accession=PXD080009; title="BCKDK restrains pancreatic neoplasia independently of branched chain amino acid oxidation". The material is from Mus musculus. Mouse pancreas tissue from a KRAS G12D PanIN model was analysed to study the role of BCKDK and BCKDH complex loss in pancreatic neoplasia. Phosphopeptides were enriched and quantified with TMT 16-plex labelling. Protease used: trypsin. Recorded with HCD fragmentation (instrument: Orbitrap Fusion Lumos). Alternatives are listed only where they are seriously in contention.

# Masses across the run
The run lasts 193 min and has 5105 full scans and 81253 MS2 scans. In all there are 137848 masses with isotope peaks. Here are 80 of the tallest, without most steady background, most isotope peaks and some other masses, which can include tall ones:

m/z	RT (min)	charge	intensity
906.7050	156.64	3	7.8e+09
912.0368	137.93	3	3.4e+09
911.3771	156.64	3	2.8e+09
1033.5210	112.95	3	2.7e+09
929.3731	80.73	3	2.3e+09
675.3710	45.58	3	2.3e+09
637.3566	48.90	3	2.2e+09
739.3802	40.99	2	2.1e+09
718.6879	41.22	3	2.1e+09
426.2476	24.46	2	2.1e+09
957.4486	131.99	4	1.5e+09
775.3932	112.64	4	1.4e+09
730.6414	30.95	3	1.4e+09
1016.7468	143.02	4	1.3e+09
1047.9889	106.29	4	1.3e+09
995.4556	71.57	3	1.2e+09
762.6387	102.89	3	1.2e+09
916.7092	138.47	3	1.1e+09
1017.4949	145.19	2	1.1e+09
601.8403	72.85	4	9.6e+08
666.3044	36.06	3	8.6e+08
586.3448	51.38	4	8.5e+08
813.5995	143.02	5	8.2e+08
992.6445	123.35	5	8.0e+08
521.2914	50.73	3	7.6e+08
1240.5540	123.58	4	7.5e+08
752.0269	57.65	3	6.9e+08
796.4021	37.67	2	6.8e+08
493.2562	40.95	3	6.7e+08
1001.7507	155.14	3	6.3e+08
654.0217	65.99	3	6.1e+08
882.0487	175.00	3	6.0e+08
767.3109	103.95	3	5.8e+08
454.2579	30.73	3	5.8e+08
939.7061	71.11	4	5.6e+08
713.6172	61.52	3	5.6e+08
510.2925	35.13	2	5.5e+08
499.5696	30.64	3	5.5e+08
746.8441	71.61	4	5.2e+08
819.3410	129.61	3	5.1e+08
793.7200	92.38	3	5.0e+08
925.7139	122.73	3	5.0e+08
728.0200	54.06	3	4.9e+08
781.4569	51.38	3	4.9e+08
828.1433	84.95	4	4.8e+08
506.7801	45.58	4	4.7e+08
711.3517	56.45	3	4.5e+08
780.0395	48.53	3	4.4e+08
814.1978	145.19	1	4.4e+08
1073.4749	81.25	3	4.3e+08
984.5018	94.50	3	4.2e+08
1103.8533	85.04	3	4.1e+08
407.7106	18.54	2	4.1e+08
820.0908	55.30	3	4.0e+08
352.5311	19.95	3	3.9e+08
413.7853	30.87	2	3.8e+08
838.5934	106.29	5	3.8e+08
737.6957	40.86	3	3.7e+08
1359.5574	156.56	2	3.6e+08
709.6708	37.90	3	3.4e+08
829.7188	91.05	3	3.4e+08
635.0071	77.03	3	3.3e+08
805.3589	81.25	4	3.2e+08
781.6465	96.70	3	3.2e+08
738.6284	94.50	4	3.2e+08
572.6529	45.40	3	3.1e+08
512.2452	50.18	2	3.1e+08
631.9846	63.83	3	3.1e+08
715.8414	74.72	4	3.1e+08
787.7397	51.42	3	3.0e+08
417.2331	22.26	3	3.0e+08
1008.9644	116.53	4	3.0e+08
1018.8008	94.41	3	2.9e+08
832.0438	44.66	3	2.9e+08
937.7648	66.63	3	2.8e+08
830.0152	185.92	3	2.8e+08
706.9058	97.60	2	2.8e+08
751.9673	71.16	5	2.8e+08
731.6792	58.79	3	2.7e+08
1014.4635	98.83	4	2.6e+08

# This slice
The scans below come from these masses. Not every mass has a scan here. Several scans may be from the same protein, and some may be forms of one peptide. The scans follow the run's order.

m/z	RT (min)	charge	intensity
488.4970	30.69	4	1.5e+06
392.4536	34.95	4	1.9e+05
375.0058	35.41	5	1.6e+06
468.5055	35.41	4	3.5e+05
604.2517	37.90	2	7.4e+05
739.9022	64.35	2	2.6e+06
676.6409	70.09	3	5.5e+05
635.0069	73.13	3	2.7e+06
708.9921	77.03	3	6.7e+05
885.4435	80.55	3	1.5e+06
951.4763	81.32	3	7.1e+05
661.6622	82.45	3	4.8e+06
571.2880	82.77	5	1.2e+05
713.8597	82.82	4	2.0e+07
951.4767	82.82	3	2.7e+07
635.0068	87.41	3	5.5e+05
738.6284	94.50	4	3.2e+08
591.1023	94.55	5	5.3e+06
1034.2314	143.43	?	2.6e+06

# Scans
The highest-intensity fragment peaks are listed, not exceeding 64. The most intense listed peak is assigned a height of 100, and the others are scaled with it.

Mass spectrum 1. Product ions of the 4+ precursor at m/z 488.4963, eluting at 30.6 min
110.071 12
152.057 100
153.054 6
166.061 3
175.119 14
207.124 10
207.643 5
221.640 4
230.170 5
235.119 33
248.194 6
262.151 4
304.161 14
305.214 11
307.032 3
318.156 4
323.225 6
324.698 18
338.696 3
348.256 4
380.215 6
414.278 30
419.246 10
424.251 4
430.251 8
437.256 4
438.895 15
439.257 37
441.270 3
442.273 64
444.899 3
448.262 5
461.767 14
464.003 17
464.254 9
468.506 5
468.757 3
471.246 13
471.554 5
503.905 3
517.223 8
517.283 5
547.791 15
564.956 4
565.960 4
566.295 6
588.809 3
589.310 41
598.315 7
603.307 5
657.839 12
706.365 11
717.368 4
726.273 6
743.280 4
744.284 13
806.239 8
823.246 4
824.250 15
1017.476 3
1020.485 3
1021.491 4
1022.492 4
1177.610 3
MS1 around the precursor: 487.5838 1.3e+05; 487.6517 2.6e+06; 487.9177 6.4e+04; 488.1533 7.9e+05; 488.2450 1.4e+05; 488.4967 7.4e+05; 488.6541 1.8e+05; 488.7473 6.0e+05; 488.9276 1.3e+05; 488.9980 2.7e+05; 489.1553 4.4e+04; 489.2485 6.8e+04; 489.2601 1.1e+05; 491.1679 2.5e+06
Plausible peptides:
#1 (tmtpro)-HPHT(ph)GDGK(tmtpro)EER	99%
Source protein: Death-associated protein 1 (Dap, Q91XC8)
Annotated peaks: [(175.119, "y1+"), (304.161, "y2+"), (461.767, "y5++"), (547.791, "y7++"), (471.554, "y9+++"), (503.905, "y10+++"), (442.273, "b1+"), (221.640, "b1++"), (338.696, "b3++"), (424.251, "y4-H2O++"), (1177.610, "y8-H3PO4+"), (589.310, "y8-H3PO4++"), (657.839, "y9-H3PO4++"), (706.365, "y10-H3PO4++"), (380.215, "b4-H3PO4++"), (414.278, "a1+"), (464.003, "prec-H3PO4++++"), (110.071, "imm(H)"), (305.214, "whole tag"), (464.254, "prec-H3PO4++++ iso1")]

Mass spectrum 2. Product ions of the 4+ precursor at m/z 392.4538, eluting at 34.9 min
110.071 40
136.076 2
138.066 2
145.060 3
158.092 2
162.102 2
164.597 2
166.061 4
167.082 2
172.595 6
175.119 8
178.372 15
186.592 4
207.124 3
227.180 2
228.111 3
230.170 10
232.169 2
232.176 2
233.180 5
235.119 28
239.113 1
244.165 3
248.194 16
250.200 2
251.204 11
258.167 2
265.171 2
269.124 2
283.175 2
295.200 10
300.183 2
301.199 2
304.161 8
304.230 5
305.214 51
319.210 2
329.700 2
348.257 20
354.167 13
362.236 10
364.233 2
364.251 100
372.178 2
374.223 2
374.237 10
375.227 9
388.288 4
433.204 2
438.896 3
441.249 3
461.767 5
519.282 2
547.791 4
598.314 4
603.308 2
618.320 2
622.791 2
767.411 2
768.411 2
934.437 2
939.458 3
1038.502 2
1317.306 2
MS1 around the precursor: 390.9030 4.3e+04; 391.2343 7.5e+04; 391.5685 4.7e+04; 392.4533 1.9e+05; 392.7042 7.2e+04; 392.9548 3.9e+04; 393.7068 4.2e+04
Against scan 1, the neutral mass is about 384.17 Da lighter. Shared peaks include that scan's y1+, y2+, y5++ and y7++.
Plausible peptides:
#1 HPHTGDGK(tmtpro)EER	99%
Source protein: Death-associated protein 1 (Dap, Q91XC8)
Annotated peaks: [(175.119, "y1+"), (304.161, "y2+"), (433.204, "y3+"), (461.767, "y5++"), (519.282, "y6++"), (547.791, "y7++"), (598.314, "y8++"), (235.119, "b2+"), (372.178, "b3+"), (186.592, "b3++"), (158.092, "y1-NH3+"), (354.167, "b3-H2O+"), (228.111, "b4-H2O++"), (207.124, "a2+"), (110.071, "imm(H)"), (305.214, "whole tag")]

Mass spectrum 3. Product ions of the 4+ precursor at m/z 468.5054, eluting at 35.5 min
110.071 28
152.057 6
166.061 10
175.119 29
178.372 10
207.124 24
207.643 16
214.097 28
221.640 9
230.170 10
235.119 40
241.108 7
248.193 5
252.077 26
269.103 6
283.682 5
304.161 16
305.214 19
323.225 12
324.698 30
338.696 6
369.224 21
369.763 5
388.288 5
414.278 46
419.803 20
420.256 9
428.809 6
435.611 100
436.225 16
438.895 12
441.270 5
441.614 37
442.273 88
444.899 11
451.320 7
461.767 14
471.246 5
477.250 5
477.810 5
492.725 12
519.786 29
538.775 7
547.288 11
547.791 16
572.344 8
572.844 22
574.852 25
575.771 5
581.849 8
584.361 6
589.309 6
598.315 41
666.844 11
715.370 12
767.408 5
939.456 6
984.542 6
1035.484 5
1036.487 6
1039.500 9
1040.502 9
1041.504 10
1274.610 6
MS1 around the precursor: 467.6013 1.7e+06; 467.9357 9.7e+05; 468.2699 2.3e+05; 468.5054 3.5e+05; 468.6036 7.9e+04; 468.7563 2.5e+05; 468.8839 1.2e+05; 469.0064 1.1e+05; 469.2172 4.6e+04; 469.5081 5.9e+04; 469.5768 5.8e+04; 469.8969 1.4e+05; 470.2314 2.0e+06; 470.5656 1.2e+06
Against scan 2, the neutral mass is about 304.21 Da heavier. Shared peaks include that scan's y1+, y2+, y5++, y7++ and y8++. Shifted by that mass, divided by the ion's charge: that scan's b3++ to 338.696.
Plausible peptides:
#1 (tmtpro)-HPHTGDGK(tmtpro)EER	99%
Source protein: Death-associated protein 1 (Dap, Q91XC8)
Annotated peaks: [(175.119, "y1+"), (304.161, "y2+"), (461.767, "y5++"), (547.791, "y7++"), (598.315, "y8++"), (666.844, "y9++"), (444.899, "y9+++"), (715.370, "y10++"), (477.250, "y10+++"), (442.273, "b1+"), (221.640, "b1++"), (338.696, "b3++"), (589.309, "y8-H2O++"), (414.278, "a1+"), (110.071, "imm(H)"), (305.214, "whole tag")]

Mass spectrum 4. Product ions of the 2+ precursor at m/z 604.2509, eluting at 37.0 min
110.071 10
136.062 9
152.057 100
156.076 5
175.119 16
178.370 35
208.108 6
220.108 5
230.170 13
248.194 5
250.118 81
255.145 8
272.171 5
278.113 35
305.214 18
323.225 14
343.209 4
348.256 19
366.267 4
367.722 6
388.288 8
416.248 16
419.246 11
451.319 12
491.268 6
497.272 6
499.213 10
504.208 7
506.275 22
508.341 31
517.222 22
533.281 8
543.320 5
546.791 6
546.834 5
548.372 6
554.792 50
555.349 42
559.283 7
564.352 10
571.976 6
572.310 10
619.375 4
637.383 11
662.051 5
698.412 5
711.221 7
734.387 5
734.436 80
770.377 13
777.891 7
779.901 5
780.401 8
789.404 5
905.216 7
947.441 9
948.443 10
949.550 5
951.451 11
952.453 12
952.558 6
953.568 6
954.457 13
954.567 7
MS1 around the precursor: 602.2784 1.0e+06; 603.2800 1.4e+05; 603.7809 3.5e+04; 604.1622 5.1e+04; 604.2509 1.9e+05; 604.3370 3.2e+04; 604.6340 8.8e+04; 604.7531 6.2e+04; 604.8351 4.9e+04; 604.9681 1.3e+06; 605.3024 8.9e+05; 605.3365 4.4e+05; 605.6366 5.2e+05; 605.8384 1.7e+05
Plausible peptides:
#1 (ac)-S(ph)S(ph)PPEGK(tmtpro)	99%
Source protein: Death-associated protein 1 (Dap, Q91XC8)
Annotated peaks: [(451.319, "y1+"), (508.341, "y2+"), (637.383, "y3+"), (734.436, "y4+"), (367.722, "y4++"), (416.248, "y5++"), (619.375, "y3-H2O+"), (305.214, "whole tag")]

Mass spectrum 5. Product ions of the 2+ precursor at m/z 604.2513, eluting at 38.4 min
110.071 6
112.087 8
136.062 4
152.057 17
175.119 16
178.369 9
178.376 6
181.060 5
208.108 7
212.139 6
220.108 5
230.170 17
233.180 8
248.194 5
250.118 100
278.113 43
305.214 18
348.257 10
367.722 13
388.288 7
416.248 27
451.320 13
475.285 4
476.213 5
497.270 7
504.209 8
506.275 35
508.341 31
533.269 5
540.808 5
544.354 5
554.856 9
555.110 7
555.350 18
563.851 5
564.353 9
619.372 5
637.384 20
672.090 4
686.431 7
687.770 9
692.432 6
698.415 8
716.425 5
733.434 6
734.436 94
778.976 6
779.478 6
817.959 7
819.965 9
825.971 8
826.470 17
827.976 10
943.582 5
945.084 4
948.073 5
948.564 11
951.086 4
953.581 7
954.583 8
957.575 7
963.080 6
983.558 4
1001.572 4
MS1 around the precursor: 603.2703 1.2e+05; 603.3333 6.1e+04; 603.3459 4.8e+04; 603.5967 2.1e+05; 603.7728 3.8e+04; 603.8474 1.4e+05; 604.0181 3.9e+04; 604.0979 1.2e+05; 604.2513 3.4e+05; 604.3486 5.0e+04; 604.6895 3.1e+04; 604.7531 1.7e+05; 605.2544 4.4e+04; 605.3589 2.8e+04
The same precursor as scan 4. The peaks in common include scan 4's y1+, y2+, y3+, y4+, y4++ and y5++.
Plausible peptides:
#1 (ac)-S(ph)S(ph)PPEGK(tmtpro)	99%
Source protein: Death-associated protein 1 (Dap, Q91XC8)
Annotated peaks: [(451.320, "y1+"), (508.341, "y2+"), (637.384, "y3+"), (734.436, "y4+"), (367.722, "y4++"), (416.248, "y5++"), (619.372, "y3-H2O+"), (716.425, "y4-H2O+"), (305.214, "whole tag")]

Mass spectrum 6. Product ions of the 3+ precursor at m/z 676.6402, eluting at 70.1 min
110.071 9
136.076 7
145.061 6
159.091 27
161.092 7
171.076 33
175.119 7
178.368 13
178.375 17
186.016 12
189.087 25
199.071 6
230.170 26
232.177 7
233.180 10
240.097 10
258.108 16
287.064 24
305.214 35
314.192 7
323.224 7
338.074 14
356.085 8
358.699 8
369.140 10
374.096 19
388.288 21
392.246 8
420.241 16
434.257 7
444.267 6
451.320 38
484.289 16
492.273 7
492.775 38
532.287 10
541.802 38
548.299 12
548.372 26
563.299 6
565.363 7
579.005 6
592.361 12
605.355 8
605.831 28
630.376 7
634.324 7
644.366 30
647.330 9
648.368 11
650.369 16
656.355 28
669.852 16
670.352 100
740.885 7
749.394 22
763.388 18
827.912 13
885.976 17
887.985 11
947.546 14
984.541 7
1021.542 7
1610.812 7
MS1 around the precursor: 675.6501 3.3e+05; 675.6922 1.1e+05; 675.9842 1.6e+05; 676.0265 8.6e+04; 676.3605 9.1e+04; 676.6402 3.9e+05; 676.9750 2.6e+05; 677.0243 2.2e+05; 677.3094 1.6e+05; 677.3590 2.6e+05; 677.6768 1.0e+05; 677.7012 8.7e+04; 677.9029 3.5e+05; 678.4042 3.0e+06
Plausible peptides:
#1 (tmtpro)-DK(tmtpro)DDQEWESTS(ph)	80%
#2 (tmtpro)-DK(tmtpro)DDQEWEST(ph)S	15%
The peaks do not settle the modification site.
Source protein: Death-associated protein 1 (Dap, Q91XC8)
Annotated peaks for the leading candidate: [(186.016, "y1+"), (287.064, "y2+"), (374.096, "y3+"), (420.241, "b1+"), (484.289, "b3++"), (541.802, "b4++"), (605.831, "b5++"), (670.352, "b6++"), (763.388, "b7++"), (827.912, "b8++"), (189.087, "y2-H3PO4+"), (356.085, "y3-H2O+"), (392.246, "a1+"), (159.091, "imm(W)"), (305.214, "whole tag")]

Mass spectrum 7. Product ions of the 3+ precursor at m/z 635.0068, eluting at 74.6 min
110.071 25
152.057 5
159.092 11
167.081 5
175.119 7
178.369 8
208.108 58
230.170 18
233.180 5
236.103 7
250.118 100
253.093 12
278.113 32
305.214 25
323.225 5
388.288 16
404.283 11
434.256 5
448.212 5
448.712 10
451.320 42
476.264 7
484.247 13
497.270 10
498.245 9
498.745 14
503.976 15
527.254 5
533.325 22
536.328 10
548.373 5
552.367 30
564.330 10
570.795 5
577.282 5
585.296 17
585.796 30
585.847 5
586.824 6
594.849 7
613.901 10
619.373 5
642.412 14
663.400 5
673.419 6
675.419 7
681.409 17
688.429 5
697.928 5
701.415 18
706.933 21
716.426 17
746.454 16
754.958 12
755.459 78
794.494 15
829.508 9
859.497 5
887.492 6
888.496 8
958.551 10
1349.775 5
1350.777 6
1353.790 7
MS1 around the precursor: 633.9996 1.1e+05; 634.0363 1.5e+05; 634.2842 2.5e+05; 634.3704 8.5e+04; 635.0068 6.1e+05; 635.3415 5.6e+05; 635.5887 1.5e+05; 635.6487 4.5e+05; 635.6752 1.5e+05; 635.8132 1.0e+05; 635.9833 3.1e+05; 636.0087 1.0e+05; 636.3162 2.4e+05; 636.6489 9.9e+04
Plausible peptides:
#1 (ac)-SS(ph)PPEGK(tmtpro)LETK(tmtpro)	95%
#2 (ac)-S(ph)SPPEGK(tmtpro)LETK(tmtpro)	5%
The peaks do not settle the modification site.
Source protein: Death-associated protein 1 (Dap, Q91XC8)
Annotated peaks for the leading candidate: [(451.320, "y1+"), (552.367, "y2+"), (681.409, "y3+"), (794.494, "y4+"), (613.901, "y5++"), (642.412, "y6++"), (706.933, "y7++"), (755.459, "y8++"), (503.976, "y8+++"), (536.328, "y9+++"), (887.492, "y10++"), (663.400, "y3-H2O+"), (697.928, "y7-H2O++"), (746.454, "y8-H2O++"), (619.373, "int EGK(tmtpro)"), (716.426, "int PEGK(tmtpro)"), (829.508, "int PEGK(tmtpro)L"), (958.551, "int PEGK(tmtpro)LE"), (305.214, "whole tag")]

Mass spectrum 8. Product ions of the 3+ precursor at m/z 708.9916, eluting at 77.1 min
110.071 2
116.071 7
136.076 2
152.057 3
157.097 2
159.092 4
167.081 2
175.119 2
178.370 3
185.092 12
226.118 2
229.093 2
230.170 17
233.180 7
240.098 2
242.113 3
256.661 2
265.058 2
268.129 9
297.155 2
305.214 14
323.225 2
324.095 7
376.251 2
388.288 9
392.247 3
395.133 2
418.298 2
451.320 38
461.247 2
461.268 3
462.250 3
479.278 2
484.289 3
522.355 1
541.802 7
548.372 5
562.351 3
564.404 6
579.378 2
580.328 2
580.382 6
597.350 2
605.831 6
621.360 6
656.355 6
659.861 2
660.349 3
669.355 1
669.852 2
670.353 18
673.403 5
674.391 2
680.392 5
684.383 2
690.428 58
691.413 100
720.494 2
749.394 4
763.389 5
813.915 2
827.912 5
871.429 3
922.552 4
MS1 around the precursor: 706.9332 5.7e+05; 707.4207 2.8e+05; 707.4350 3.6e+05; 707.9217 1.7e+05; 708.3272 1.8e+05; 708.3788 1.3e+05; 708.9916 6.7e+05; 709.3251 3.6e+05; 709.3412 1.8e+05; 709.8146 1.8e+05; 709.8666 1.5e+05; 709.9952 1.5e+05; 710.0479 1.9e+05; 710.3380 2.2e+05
Plausible peptides:
#1 (tmtpro)-DK(tmtpro)DDQEWESTS(ph)P	95%
Source protein: Death-associated protein 1 (Dap, Q91XC8)
Annotated peaks: [(116.071, "y1+"), (484.289, "b3++"), (541.802, "b4++"), (605.831, "b5++"), (670.353, "b6++"), (763.389, "b7++"), (827.912, "b8++"), (871.429, "b9++"), (185.092, "y2-H3PO4+"), (265.058, "y2-H2O+"), (392.247, "a1+"), (159.092, "imm(W)"), (305.214, "whole tag")]

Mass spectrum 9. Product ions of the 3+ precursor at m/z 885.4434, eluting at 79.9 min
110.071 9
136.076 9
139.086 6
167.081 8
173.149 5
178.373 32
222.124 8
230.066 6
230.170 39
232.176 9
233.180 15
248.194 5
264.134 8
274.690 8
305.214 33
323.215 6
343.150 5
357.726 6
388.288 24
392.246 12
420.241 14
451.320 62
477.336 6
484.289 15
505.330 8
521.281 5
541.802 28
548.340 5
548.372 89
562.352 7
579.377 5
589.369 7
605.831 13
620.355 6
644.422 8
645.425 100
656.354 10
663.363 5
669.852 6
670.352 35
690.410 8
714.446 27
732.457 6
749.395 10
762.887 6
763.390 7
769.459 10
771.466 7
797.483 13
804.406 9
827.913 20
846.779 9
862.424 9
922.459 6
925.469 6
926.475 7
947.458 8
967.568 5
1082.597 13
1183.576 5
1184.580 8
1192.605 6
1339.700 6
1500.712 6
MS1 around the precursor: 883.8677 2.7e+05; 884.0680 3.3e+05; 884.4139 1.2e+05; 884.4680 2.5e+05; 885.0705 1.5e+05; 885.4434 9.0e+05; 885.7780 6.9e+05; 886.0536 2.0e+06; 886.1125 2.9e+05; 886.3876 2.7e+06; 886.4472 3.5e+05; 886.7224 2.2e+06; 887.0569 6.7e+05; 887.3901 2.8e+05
Compared with scan 8, this peptide measures about 529.36 Da heavier. Shared peaks include scan 8's b3++, b4++, b5++, b6++, b7++ and b8++. Shifted by that mass: that scan's y1+ to 645.425 (y3+ here).
Plausible peptides:
#1 (tmtpro)-DK(tmtpro)DDQEWES(ph)TSPPK(tmtpro)	55%
#2 (tmtpro)-DK(tmtpro)DDQEWESTS(ph)PPK(tmtpro)	35%
The peaks do not settle the modification site.
Source protein: Death-associated protein 1 (Dap, Q91XC8)
Annotated peaks for the leading candidate: [(451.320, "y1+"), (548.372, "y2+"), (274.690, "y2++"), (645.425, "y3+"), (323.215, "y3++"), (732.457, "y4+"), (420.241, "b1+"), (967.568, "b3+"), (484.289, "b3++"), (1082.597, "b4+"), (541.802, "b4++"), (605.831, "b5++"), (1339.700, "b6+"), (670.352, "b6++"), (763.390, "b7++"), (827.913, "b8++"), (714.446, "y4-H2O+"), (357.726, "y4-H2O++"), (862.424, "b9-H3PO4++"), (392.246, "a1+"), (548.340, "int K(tmtpro)D"), (663.363, "int K(tmtpro)DD"), (305.214, "whole tag")]

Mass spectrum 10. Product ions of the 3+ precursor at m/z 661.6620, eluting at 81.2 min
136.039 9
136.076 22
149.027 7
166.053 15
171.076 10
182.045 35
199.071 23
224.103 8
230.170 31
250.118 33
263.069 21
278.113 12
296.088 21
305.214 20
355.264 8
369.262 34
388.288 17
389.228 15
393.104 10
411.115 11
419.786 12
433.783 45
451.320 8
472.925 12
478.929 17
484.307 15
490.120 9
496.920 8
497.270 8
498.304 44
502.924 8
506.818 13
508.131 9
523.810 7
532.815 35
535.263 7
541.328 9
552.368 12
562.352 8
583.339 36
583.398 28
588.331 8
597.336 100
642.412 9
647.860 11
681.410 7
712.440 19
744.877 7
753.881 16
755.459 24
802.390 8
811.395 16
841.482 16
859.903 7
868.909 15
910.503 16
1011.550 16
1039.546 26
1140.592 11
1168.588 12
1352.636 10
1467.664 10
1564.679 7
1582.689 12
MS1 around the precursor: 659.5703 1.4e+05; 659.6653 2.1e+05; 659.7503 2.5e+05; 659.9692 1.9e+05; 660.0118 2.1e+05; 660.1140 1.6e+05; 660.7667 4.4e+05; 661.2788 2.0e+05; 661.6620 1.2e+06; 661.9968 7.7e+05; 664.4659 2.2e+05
Relative to scan 7, the neutral mass is about 79.97 Da heavier. Shared peaks include scan 7's y1+, y2+, y3+, y6++ and y8++.
Plausible peptides:
#1 (ac)-S(ph)S(ph)PPEGK(tmtpro)LETK(tmtpro)	90%
Source protein: Death-associated protein 1 (Dap, Q91XC8)
Annotated peaks: [(451.320, "y1+"), (552.368, "y2+"), (681.410, "y3+"), (642.412, "y6++"), (755.459, "y8++"), (305.214, "whole tag")]

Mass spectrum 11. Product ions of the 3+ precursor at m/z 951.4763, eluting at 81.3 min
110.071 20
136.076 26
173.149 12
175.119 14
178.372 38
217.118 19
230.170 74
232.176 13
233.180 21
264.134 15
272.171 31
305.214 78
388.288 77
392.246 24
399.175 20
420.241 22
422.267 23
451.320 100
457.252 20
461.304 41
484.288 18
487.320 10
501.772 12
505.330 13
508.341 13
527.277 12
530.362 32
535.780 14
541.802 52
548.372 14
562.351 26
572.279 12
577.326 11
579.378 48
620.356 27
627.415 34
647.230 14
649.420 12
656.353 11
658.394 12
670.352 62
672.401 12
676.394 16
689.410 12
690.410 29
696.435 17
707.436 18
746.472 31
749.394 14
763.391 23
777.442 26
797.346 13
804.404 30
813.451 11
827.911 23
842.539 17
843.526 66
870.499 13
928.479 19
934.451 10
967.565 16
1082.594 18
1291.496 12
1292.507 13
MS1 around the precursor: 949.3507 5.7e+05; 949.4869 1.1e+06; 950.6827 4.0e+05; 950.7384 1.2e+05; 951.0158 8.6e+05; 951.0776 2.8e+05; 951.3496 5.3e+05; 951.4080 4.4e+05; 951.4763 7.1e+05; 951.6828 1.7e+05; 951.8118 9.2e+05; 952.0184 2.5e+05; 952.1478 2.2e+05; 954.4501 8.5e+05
Compared with scan 8, the neutral mass is about 727.45 Da heavier. Shared peaks include scan 8's b3++, b4++, b6++, b7++ and b8++. Moved by the same mass: that scan's y1+ to 843.526 (y5+ here).
Plausible peptides:
#1 (tmtpro)-DK(tmtpro)DDQEWESTS(ph)PPK(tmtpro)PT	60%
#2 (tmtpro)-DK(tmtpro)DDQEWES(ph)TSPPK(tmtpro)PT	25%
#3 (tmtpro)-DK(tmtpro)DDQEWEST(ph)SPPK(tmtpro)PT	10%
The peaks do not settle the modification site.
Source protein: Death-associated protein 1 (Dap, Q91XC8)
Annotated peaks for the leading candidate: [(217.118, "y2+"), (649.420, "y3+"), (746.472, "y4+"), (843.526, "y5+"), (422.267, "y5++"), (420.241, "b1+"), (967.565, "b3+"), (484.288, "b3++"), (1082.594, "b4+"), (541.802, "b4++"), (670.352, "b6++"), (763.391, "b7++"), (827.911, "b8++"), (392.246, "a1+"), (627.415, "int PPK(tmtpro)"), (305.214, "whole tag")]

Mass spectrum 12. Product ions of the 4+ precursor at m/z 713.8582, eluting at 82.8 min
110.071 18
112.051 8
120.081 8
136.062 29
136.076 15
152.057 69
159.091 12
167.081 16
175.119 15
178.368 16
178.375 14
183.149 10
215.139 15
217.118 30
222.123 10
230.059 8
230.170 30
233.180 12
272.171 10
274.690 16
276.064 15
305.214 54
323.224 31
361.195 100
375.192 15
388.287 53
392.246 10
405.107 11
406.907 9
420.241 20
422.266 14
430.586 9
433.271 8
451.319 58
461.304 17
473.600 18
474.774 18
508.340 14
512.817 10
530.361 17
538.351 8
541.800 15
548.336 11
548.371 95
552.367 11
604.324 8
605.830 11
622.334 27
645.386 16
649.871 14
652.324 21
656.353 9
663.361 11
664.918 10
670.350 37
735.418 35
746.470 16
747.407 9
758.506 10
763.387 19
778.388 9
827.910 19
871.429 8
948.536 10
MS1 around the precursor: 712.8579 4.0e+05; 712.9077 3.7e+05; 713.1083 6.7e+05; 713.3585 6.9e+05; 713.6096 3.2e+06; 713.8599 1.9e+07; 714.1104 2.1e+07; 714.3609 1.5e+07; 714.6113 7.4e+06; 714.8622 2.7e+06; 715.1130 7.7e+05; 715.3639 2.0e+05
Relative to scan 8, the neutral mass is about 727.45 Da heavier. Recurring here: that scan's b4++, b5++, b6++, b7++, b8++ and b9++.
Plausible peptides:
#1 (tmtpro)-DK(tmtpro)DDQEWESTS(ph)PPK(tmtpro)PT	85%
#2 (tmtpro)-DK(tmtpro)DDQEWEST(ph)SPPK(tmtpro)PT	10%
The peaks do not settle the modification site.
Source protein: Death-associated protein 1 (Dap, Q91XC8)
Annotated peaks for the leading candidate: [(217.118, "y2+"), (746.470, "y4+"), (422.266, "y5++"), (420.241, "b1+"), (541.800, "b4++"), (605.830, "b5++"), (670.350, "b6++"), (763.387, "b7++"), (827.910, "b8++"), (871.429, "b9++"), (392.246, "a1+"), (159.091, "imm(W)"), (305.214, "whole tag")]

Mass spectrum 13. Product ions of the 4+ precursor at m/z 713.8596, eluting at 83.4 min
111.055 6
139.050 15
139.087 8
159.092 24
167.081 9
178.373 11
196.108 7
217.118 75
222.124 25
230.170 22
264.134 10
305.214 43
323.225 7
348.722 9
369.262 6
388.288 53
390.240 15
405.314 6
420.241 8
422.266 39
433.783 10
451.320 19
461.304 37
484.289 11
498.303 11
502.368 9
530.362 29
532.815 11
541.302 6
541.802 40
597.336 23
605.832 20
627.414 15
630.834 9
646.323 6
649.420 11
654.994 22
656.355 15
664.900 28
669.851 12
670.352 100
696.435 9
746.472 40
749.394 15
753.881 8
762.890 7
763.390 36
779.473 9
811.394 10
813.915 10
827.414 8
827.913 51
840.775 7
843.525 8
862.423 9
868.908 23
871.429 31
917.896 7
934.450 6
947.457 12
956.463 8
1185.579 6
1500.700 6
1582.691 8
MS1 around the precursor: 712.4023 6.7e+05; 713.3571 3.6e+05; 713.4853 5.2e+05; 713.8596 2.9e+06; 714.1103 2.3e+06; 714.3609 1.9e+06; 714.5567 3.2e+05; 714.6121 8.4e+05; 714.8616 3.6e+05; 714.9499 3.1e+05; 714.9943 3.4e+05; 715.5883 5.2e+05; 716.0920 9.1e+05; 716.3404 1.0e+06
Same precursor as scan 12. The peaks in common include scan 12's b5++, b6++, b7++, b8++, b9++, y2+, y4+ and y5++.
Plausible peptides:
#1 (tmtpro)-DK(tmtpro)DDQEWESTS(ph)PPK(tmtpro)PT	80%
#2 (tmtpro)-DK(tmtpro)DDQEWEST(ph)SPPK(tmtpro)PT	10%
#3 (tmtpro)-DK(tmtpro)DDQEWES(ph)TSPPK(tmtpro)PT	10%
The peaks do not settle the modification site.
Source protein: Death-associated protein 1 (Dap, Q91XC8)
Annotated peaks for the leading candidate: [(217.118, "y2+"), (649.420, "y3+"), (746.472, "y4+"), (843.525, "y5+"), (422.266, "y5++"), (420.241, "b1+"), (484.289, "b3++"), (541.802, "b4++"), (605.832, "b5++"), (670.352, "b6++"), (763.390, "b7++"), (827.913, "b8++"), (871.429, "b9++"), (862.423, "b9-H2O++"), (956.463, "b11-H3PO4++"), (502.368, "int PK(tmtpro)-CO"), (530.362, "int PK(tmtpro)"), (627.414, "int PPK(tmtpro)"), (159.092, "imm(W)"), (305.214, "whole tag")]

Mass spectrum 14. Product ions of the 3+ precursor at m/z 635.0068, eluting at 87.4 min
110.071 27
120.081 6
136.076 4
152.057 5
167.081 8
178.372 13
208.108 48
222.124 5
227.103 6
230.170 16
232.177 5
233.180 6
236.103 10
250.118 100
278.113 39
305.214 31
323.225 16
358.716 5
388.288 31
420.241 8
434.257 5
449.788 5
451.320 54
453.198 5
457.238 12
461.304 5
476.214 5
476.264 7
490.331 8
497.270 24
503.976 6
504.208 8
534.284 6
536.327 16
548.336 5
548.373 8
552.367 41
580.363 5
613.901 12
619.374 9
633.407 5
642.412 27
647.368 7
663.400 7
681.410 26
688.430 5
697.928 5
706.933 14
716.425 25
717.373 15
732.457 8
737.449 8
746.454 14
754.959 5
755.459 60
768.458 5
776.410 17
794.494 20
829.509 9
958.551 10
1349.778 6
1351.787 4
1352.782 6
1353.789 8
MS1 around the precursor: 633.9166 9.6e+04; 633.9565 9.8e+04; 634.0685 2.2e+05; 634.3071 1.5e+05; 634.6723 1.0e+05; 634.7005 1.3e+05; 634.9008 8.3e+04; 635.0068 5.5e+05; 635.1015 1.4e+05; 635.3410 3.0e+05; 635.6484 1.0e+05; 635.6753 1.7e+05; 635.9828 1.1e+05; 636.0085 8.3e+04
The same precursor as scan 7, but 13 min later. Recurring here: that scan's y3+, y4+, y5++, y6++, y7++, y8++, y8+++ and y9+++.
Plausible peptides:
#1 (ac)-SS(ph)PPEGK(tmtpro)LETK(tmtpro)	90%
#2 (ac)-S(ph)SPPEGK(tmtpro)LETK(tmtpro)	10%
The peaks do not settle the modification site.
Source protein: Death-associated protein 1 (Dap, Q91XC8)
Annotated peaks for the leading candidate: [(451.320, "y1+"), (552.367, "y2+"), (681.410, "y3+"), (794.494, "y4+"), (613.901, "y5++"), (642.412, "y6++"), (706.933, "y7++"), (755.459, "y8++"), (503.976, "y8+++"), (536.327, "y9+++"), (663.400, "y3-H2O+"), (633.407, "y6-H2O++"), (697.928, "y7-H2O++"), (746.454, "y8-H2O++"), (619.374, "int EGK(tmtpro)"), (716.425, "int PEGK(tmtpro)"), (732.457, "int EGK(tmtpro)L"), (829.509, "int PEGK(tmtpro)L"), (958.551, "int PEGK(tmtpro)LE"), (305.214, "whole tag")]

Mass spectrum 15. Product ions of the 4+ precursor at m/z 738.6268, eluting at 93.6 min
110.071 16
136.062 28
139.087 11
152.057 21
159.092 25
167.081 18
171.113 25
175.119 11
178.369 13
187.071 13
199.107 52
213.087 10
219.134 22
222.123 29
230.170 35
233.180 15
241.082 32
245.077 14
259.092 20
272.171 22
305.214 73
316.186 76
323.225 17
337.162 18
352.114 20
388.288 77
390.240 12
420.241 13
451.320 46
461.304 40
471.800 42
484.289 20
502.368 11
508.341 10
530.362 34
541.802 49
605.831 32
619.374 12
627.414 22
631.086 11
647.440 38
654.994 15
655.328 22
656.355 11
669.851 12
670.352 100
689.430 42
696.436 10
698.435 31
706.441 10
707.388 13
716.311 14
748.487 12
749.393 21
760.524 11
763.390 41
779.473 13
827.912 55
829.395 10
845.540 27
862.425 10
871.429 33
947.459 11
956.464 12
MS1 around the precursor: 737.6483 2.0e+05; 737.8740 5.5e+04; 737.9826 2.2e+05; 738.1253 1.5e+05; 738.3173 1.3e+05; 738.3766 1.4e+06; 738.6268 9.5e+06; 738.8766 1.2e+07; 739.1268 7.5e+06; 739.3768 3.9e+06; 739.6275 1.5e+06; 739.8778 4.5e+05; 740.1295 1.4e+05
Against scan 12, this peptide measures about 99.07 Da heavier. Shared peaks include that scan's b1+, b4++, b5++, b6++, b7++ and b8++. Moved by the same mass, divided by the ion's charge: that scan's y2+ to 316.186 (y3+ here), y4+ to 845.540 (y5+ here), y5++ to 471.800 (y6++ here).
Plausible peptides:
#1 (tmtpro)-DK(tmtpro)DDQEWES(ph)TSPPK(tmtpro)PTV	80%
#2 (tmtpro)-DK(tmtpro)DDQEWESTS(ph)PPK(tmtpro)PTV	15%
The peaks do not settle the modification site.
Source protein: Death-associated protein 1 (Dap, Q91XC8)
Annotated peaks for the leading candidate: [(219.134, "y2+"), (316.186, "y3+"), (748.487, "y4+"), (845.540, "y5+"), (471.800, "y6++"), (871.429, "y12++"), (420.241, "b1+"), (484.289, "b3++"), (541.802, "b4++"), (605.831, "b5++"), (670.352, "b6++"), (763.390, "b7++"), (827.912, "b8++"), (862.425, "b9-H3PO4++"), (956.464, "b11-H3PO4++"), (627.414, "int PPK(tmtpro)"), (159.092, "imm(W)"), (305.214, "whole tag")]

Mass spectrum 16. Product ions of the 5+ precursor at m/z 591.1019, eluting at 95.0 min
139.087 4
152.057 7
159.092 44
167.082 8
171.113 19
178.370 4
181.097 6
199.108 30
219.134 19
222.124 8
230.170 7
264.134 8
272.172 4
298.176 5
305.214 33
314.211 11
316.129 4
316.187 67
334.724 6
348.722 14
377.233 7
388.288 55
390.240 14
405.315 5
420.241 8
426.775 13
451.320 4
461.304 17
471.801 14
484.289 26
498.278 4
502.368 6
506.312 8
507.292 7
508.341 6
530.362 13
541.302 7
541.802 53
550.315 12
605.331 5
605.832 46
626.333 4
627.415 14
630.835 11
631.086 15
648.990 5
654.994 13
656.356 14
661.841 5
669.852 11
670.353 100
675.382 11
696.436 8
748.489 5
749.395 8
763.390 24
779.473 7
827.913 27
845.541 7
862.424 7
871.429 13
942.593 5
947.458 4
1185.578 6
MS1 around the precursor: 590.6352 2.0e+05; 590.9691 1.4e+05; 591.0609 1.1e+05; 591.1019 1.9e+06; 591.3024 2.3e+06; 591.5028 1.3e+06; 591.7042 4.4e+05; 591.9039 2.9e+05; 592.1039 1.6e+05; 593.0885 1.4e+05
Compared with scan 12, this peptide measures about 99.07 Da heavier. The peaks in common include that scan's b1+, b4++, b5++, b6++, b7++ and b8++. Moved by the same mass, divided by the ion's charge: scan 12's y2+ to 316.187 (y3+ here), y4+ to 845.541 (y5+ here), y5++ to 471.801 (y6++ here).
Plausible peptides:
#1 (tmtpro)-DK(tmtpro)DDQEWES(ph)TSPPK(tmtpro)PTV	50%
#2 (tmtpro)-DK(tmtpro)DDQEWESTS(ph)PPK(tmtpro)PTV	45%
The peaks do not settle the modification site.
Source protein: Death-associated protein 1 (Dap, Q91XC8)
Annotated peaks for the leading candidate: [(219.134, "y2+"), (316.187, "y3+"), (748.489, "y4+"), (845.541, "y5+"), (942.593, "y6+"), (471.801, "y6++"), (871.429, "y12++"), (420.241, "b1+"), (426.775, "b2++"), (484.289, "b3++"), (541.802, "b4++"), (605.832, "b5++"), (670.353, "b6++"), (763.390, "b7++"), (827.913, "b8++"), (298.176, "y3-H2O+"), (506.312, "y7-H2O++"), (661.841, "b6-NH3++"), (862.424, "b9-H3PO4++"), (171.113, "int PT-CO"), (181.097, "int PT-H2O"), (199.108, "int PT"), (316.129, "int EW"), (502.368, "int PK(tmtpro)-CO"), (530.362, "int PK(tmtpro)"), (627.415, "int PPK(tmtpro)"), (159.092, "imm(W)"), (305.214, "whole tag")]

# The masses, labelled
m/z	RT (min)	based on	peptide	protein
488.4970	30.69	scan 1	(tmtpro)-HPHT(ph)GDGK(tmtpro)EER	Dap
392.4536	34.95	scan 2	HPHTGDGK(tmtpro)EER	Dap
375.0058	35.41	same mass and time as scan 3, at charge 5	(tmtpro)-HPHTGDGK(tmtpro)EER	Dap
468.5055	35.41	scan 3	(tmtpro)-HPHTGDGK(tmtpro)EER	Dap
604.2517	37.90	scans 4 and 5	(ac)-S(ph)S(ph)PPEGK(tmtpro)	Dap
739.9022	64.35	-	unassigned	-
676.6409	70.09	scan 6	(tmtpro)-DK(tmtpro)DDQEWESTS(ph) (site uncertain)	Dap
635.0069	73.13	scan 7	(ac)-SS(ph)PPEGK(tmtpro)LETK(tmtpro) (site uncertain)	Dap
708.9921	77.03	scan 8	(tmtpro)-DK(tmtpro)DDQEWESTS(ph)P	Dap
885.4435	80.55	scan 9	(tmtpro)-DK(tmtpro)DDQEWES(ph)TSPPK(tmtpro) (site uncertain)	Dap
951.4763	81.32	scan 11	(tmtpro)-DK(tmtpro)DDQEWESTS(ph)PPK(tmtpro)PT (site uncertain)	Dap
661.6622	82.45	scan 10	(ac)-S(ph)S(ph)PPEGK(tmtpro)LETK(tmtpro)	Dap
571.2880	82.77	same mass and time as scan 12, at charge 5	(tmtpro)-DK(tmtpro)DDQEWESTS(ph)PPK(tmtpro)PT (site uncertain)	Dap
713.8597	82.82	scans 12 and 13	(tmtpro)-DK(tmtpro)DDQEWESTS(ph)PPK(tmtpro)PT (site uncertain)	Dap
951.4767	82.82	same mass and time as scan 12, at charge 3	(tmtpro)-DK(tmtpro)DDQEWESTS(ph)PPK(tmtpro)PT (site uncertain)	Dap
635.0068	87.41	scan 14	(ac)-SS(ph)PPEGK(tmtpro)LETK(tmtpro) (site uncertain)	Dap
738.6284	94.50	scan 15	(tmtpro)-DK(tmtpro)DDQEWES(ph)TSPPK(tmtpro)PTV (site uncertain)	Dap
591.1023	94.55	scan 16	(tmtpro)-DK(tmtpro)DDQEWES(ph)TSPPK(tmtpro)PTV (site uncertain)	Dap
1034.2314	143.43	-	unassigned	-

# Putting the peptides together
- Scans 1, 2, 3, 4, 5, 6, 7, 8, 9, 10, 11, 12, 13, 14, 15 and 16: 8 peptides of Death-associated protein 1 (Dap, Q91XC8). These scans cover residues 2-12 and 30-57 of its 102 residues.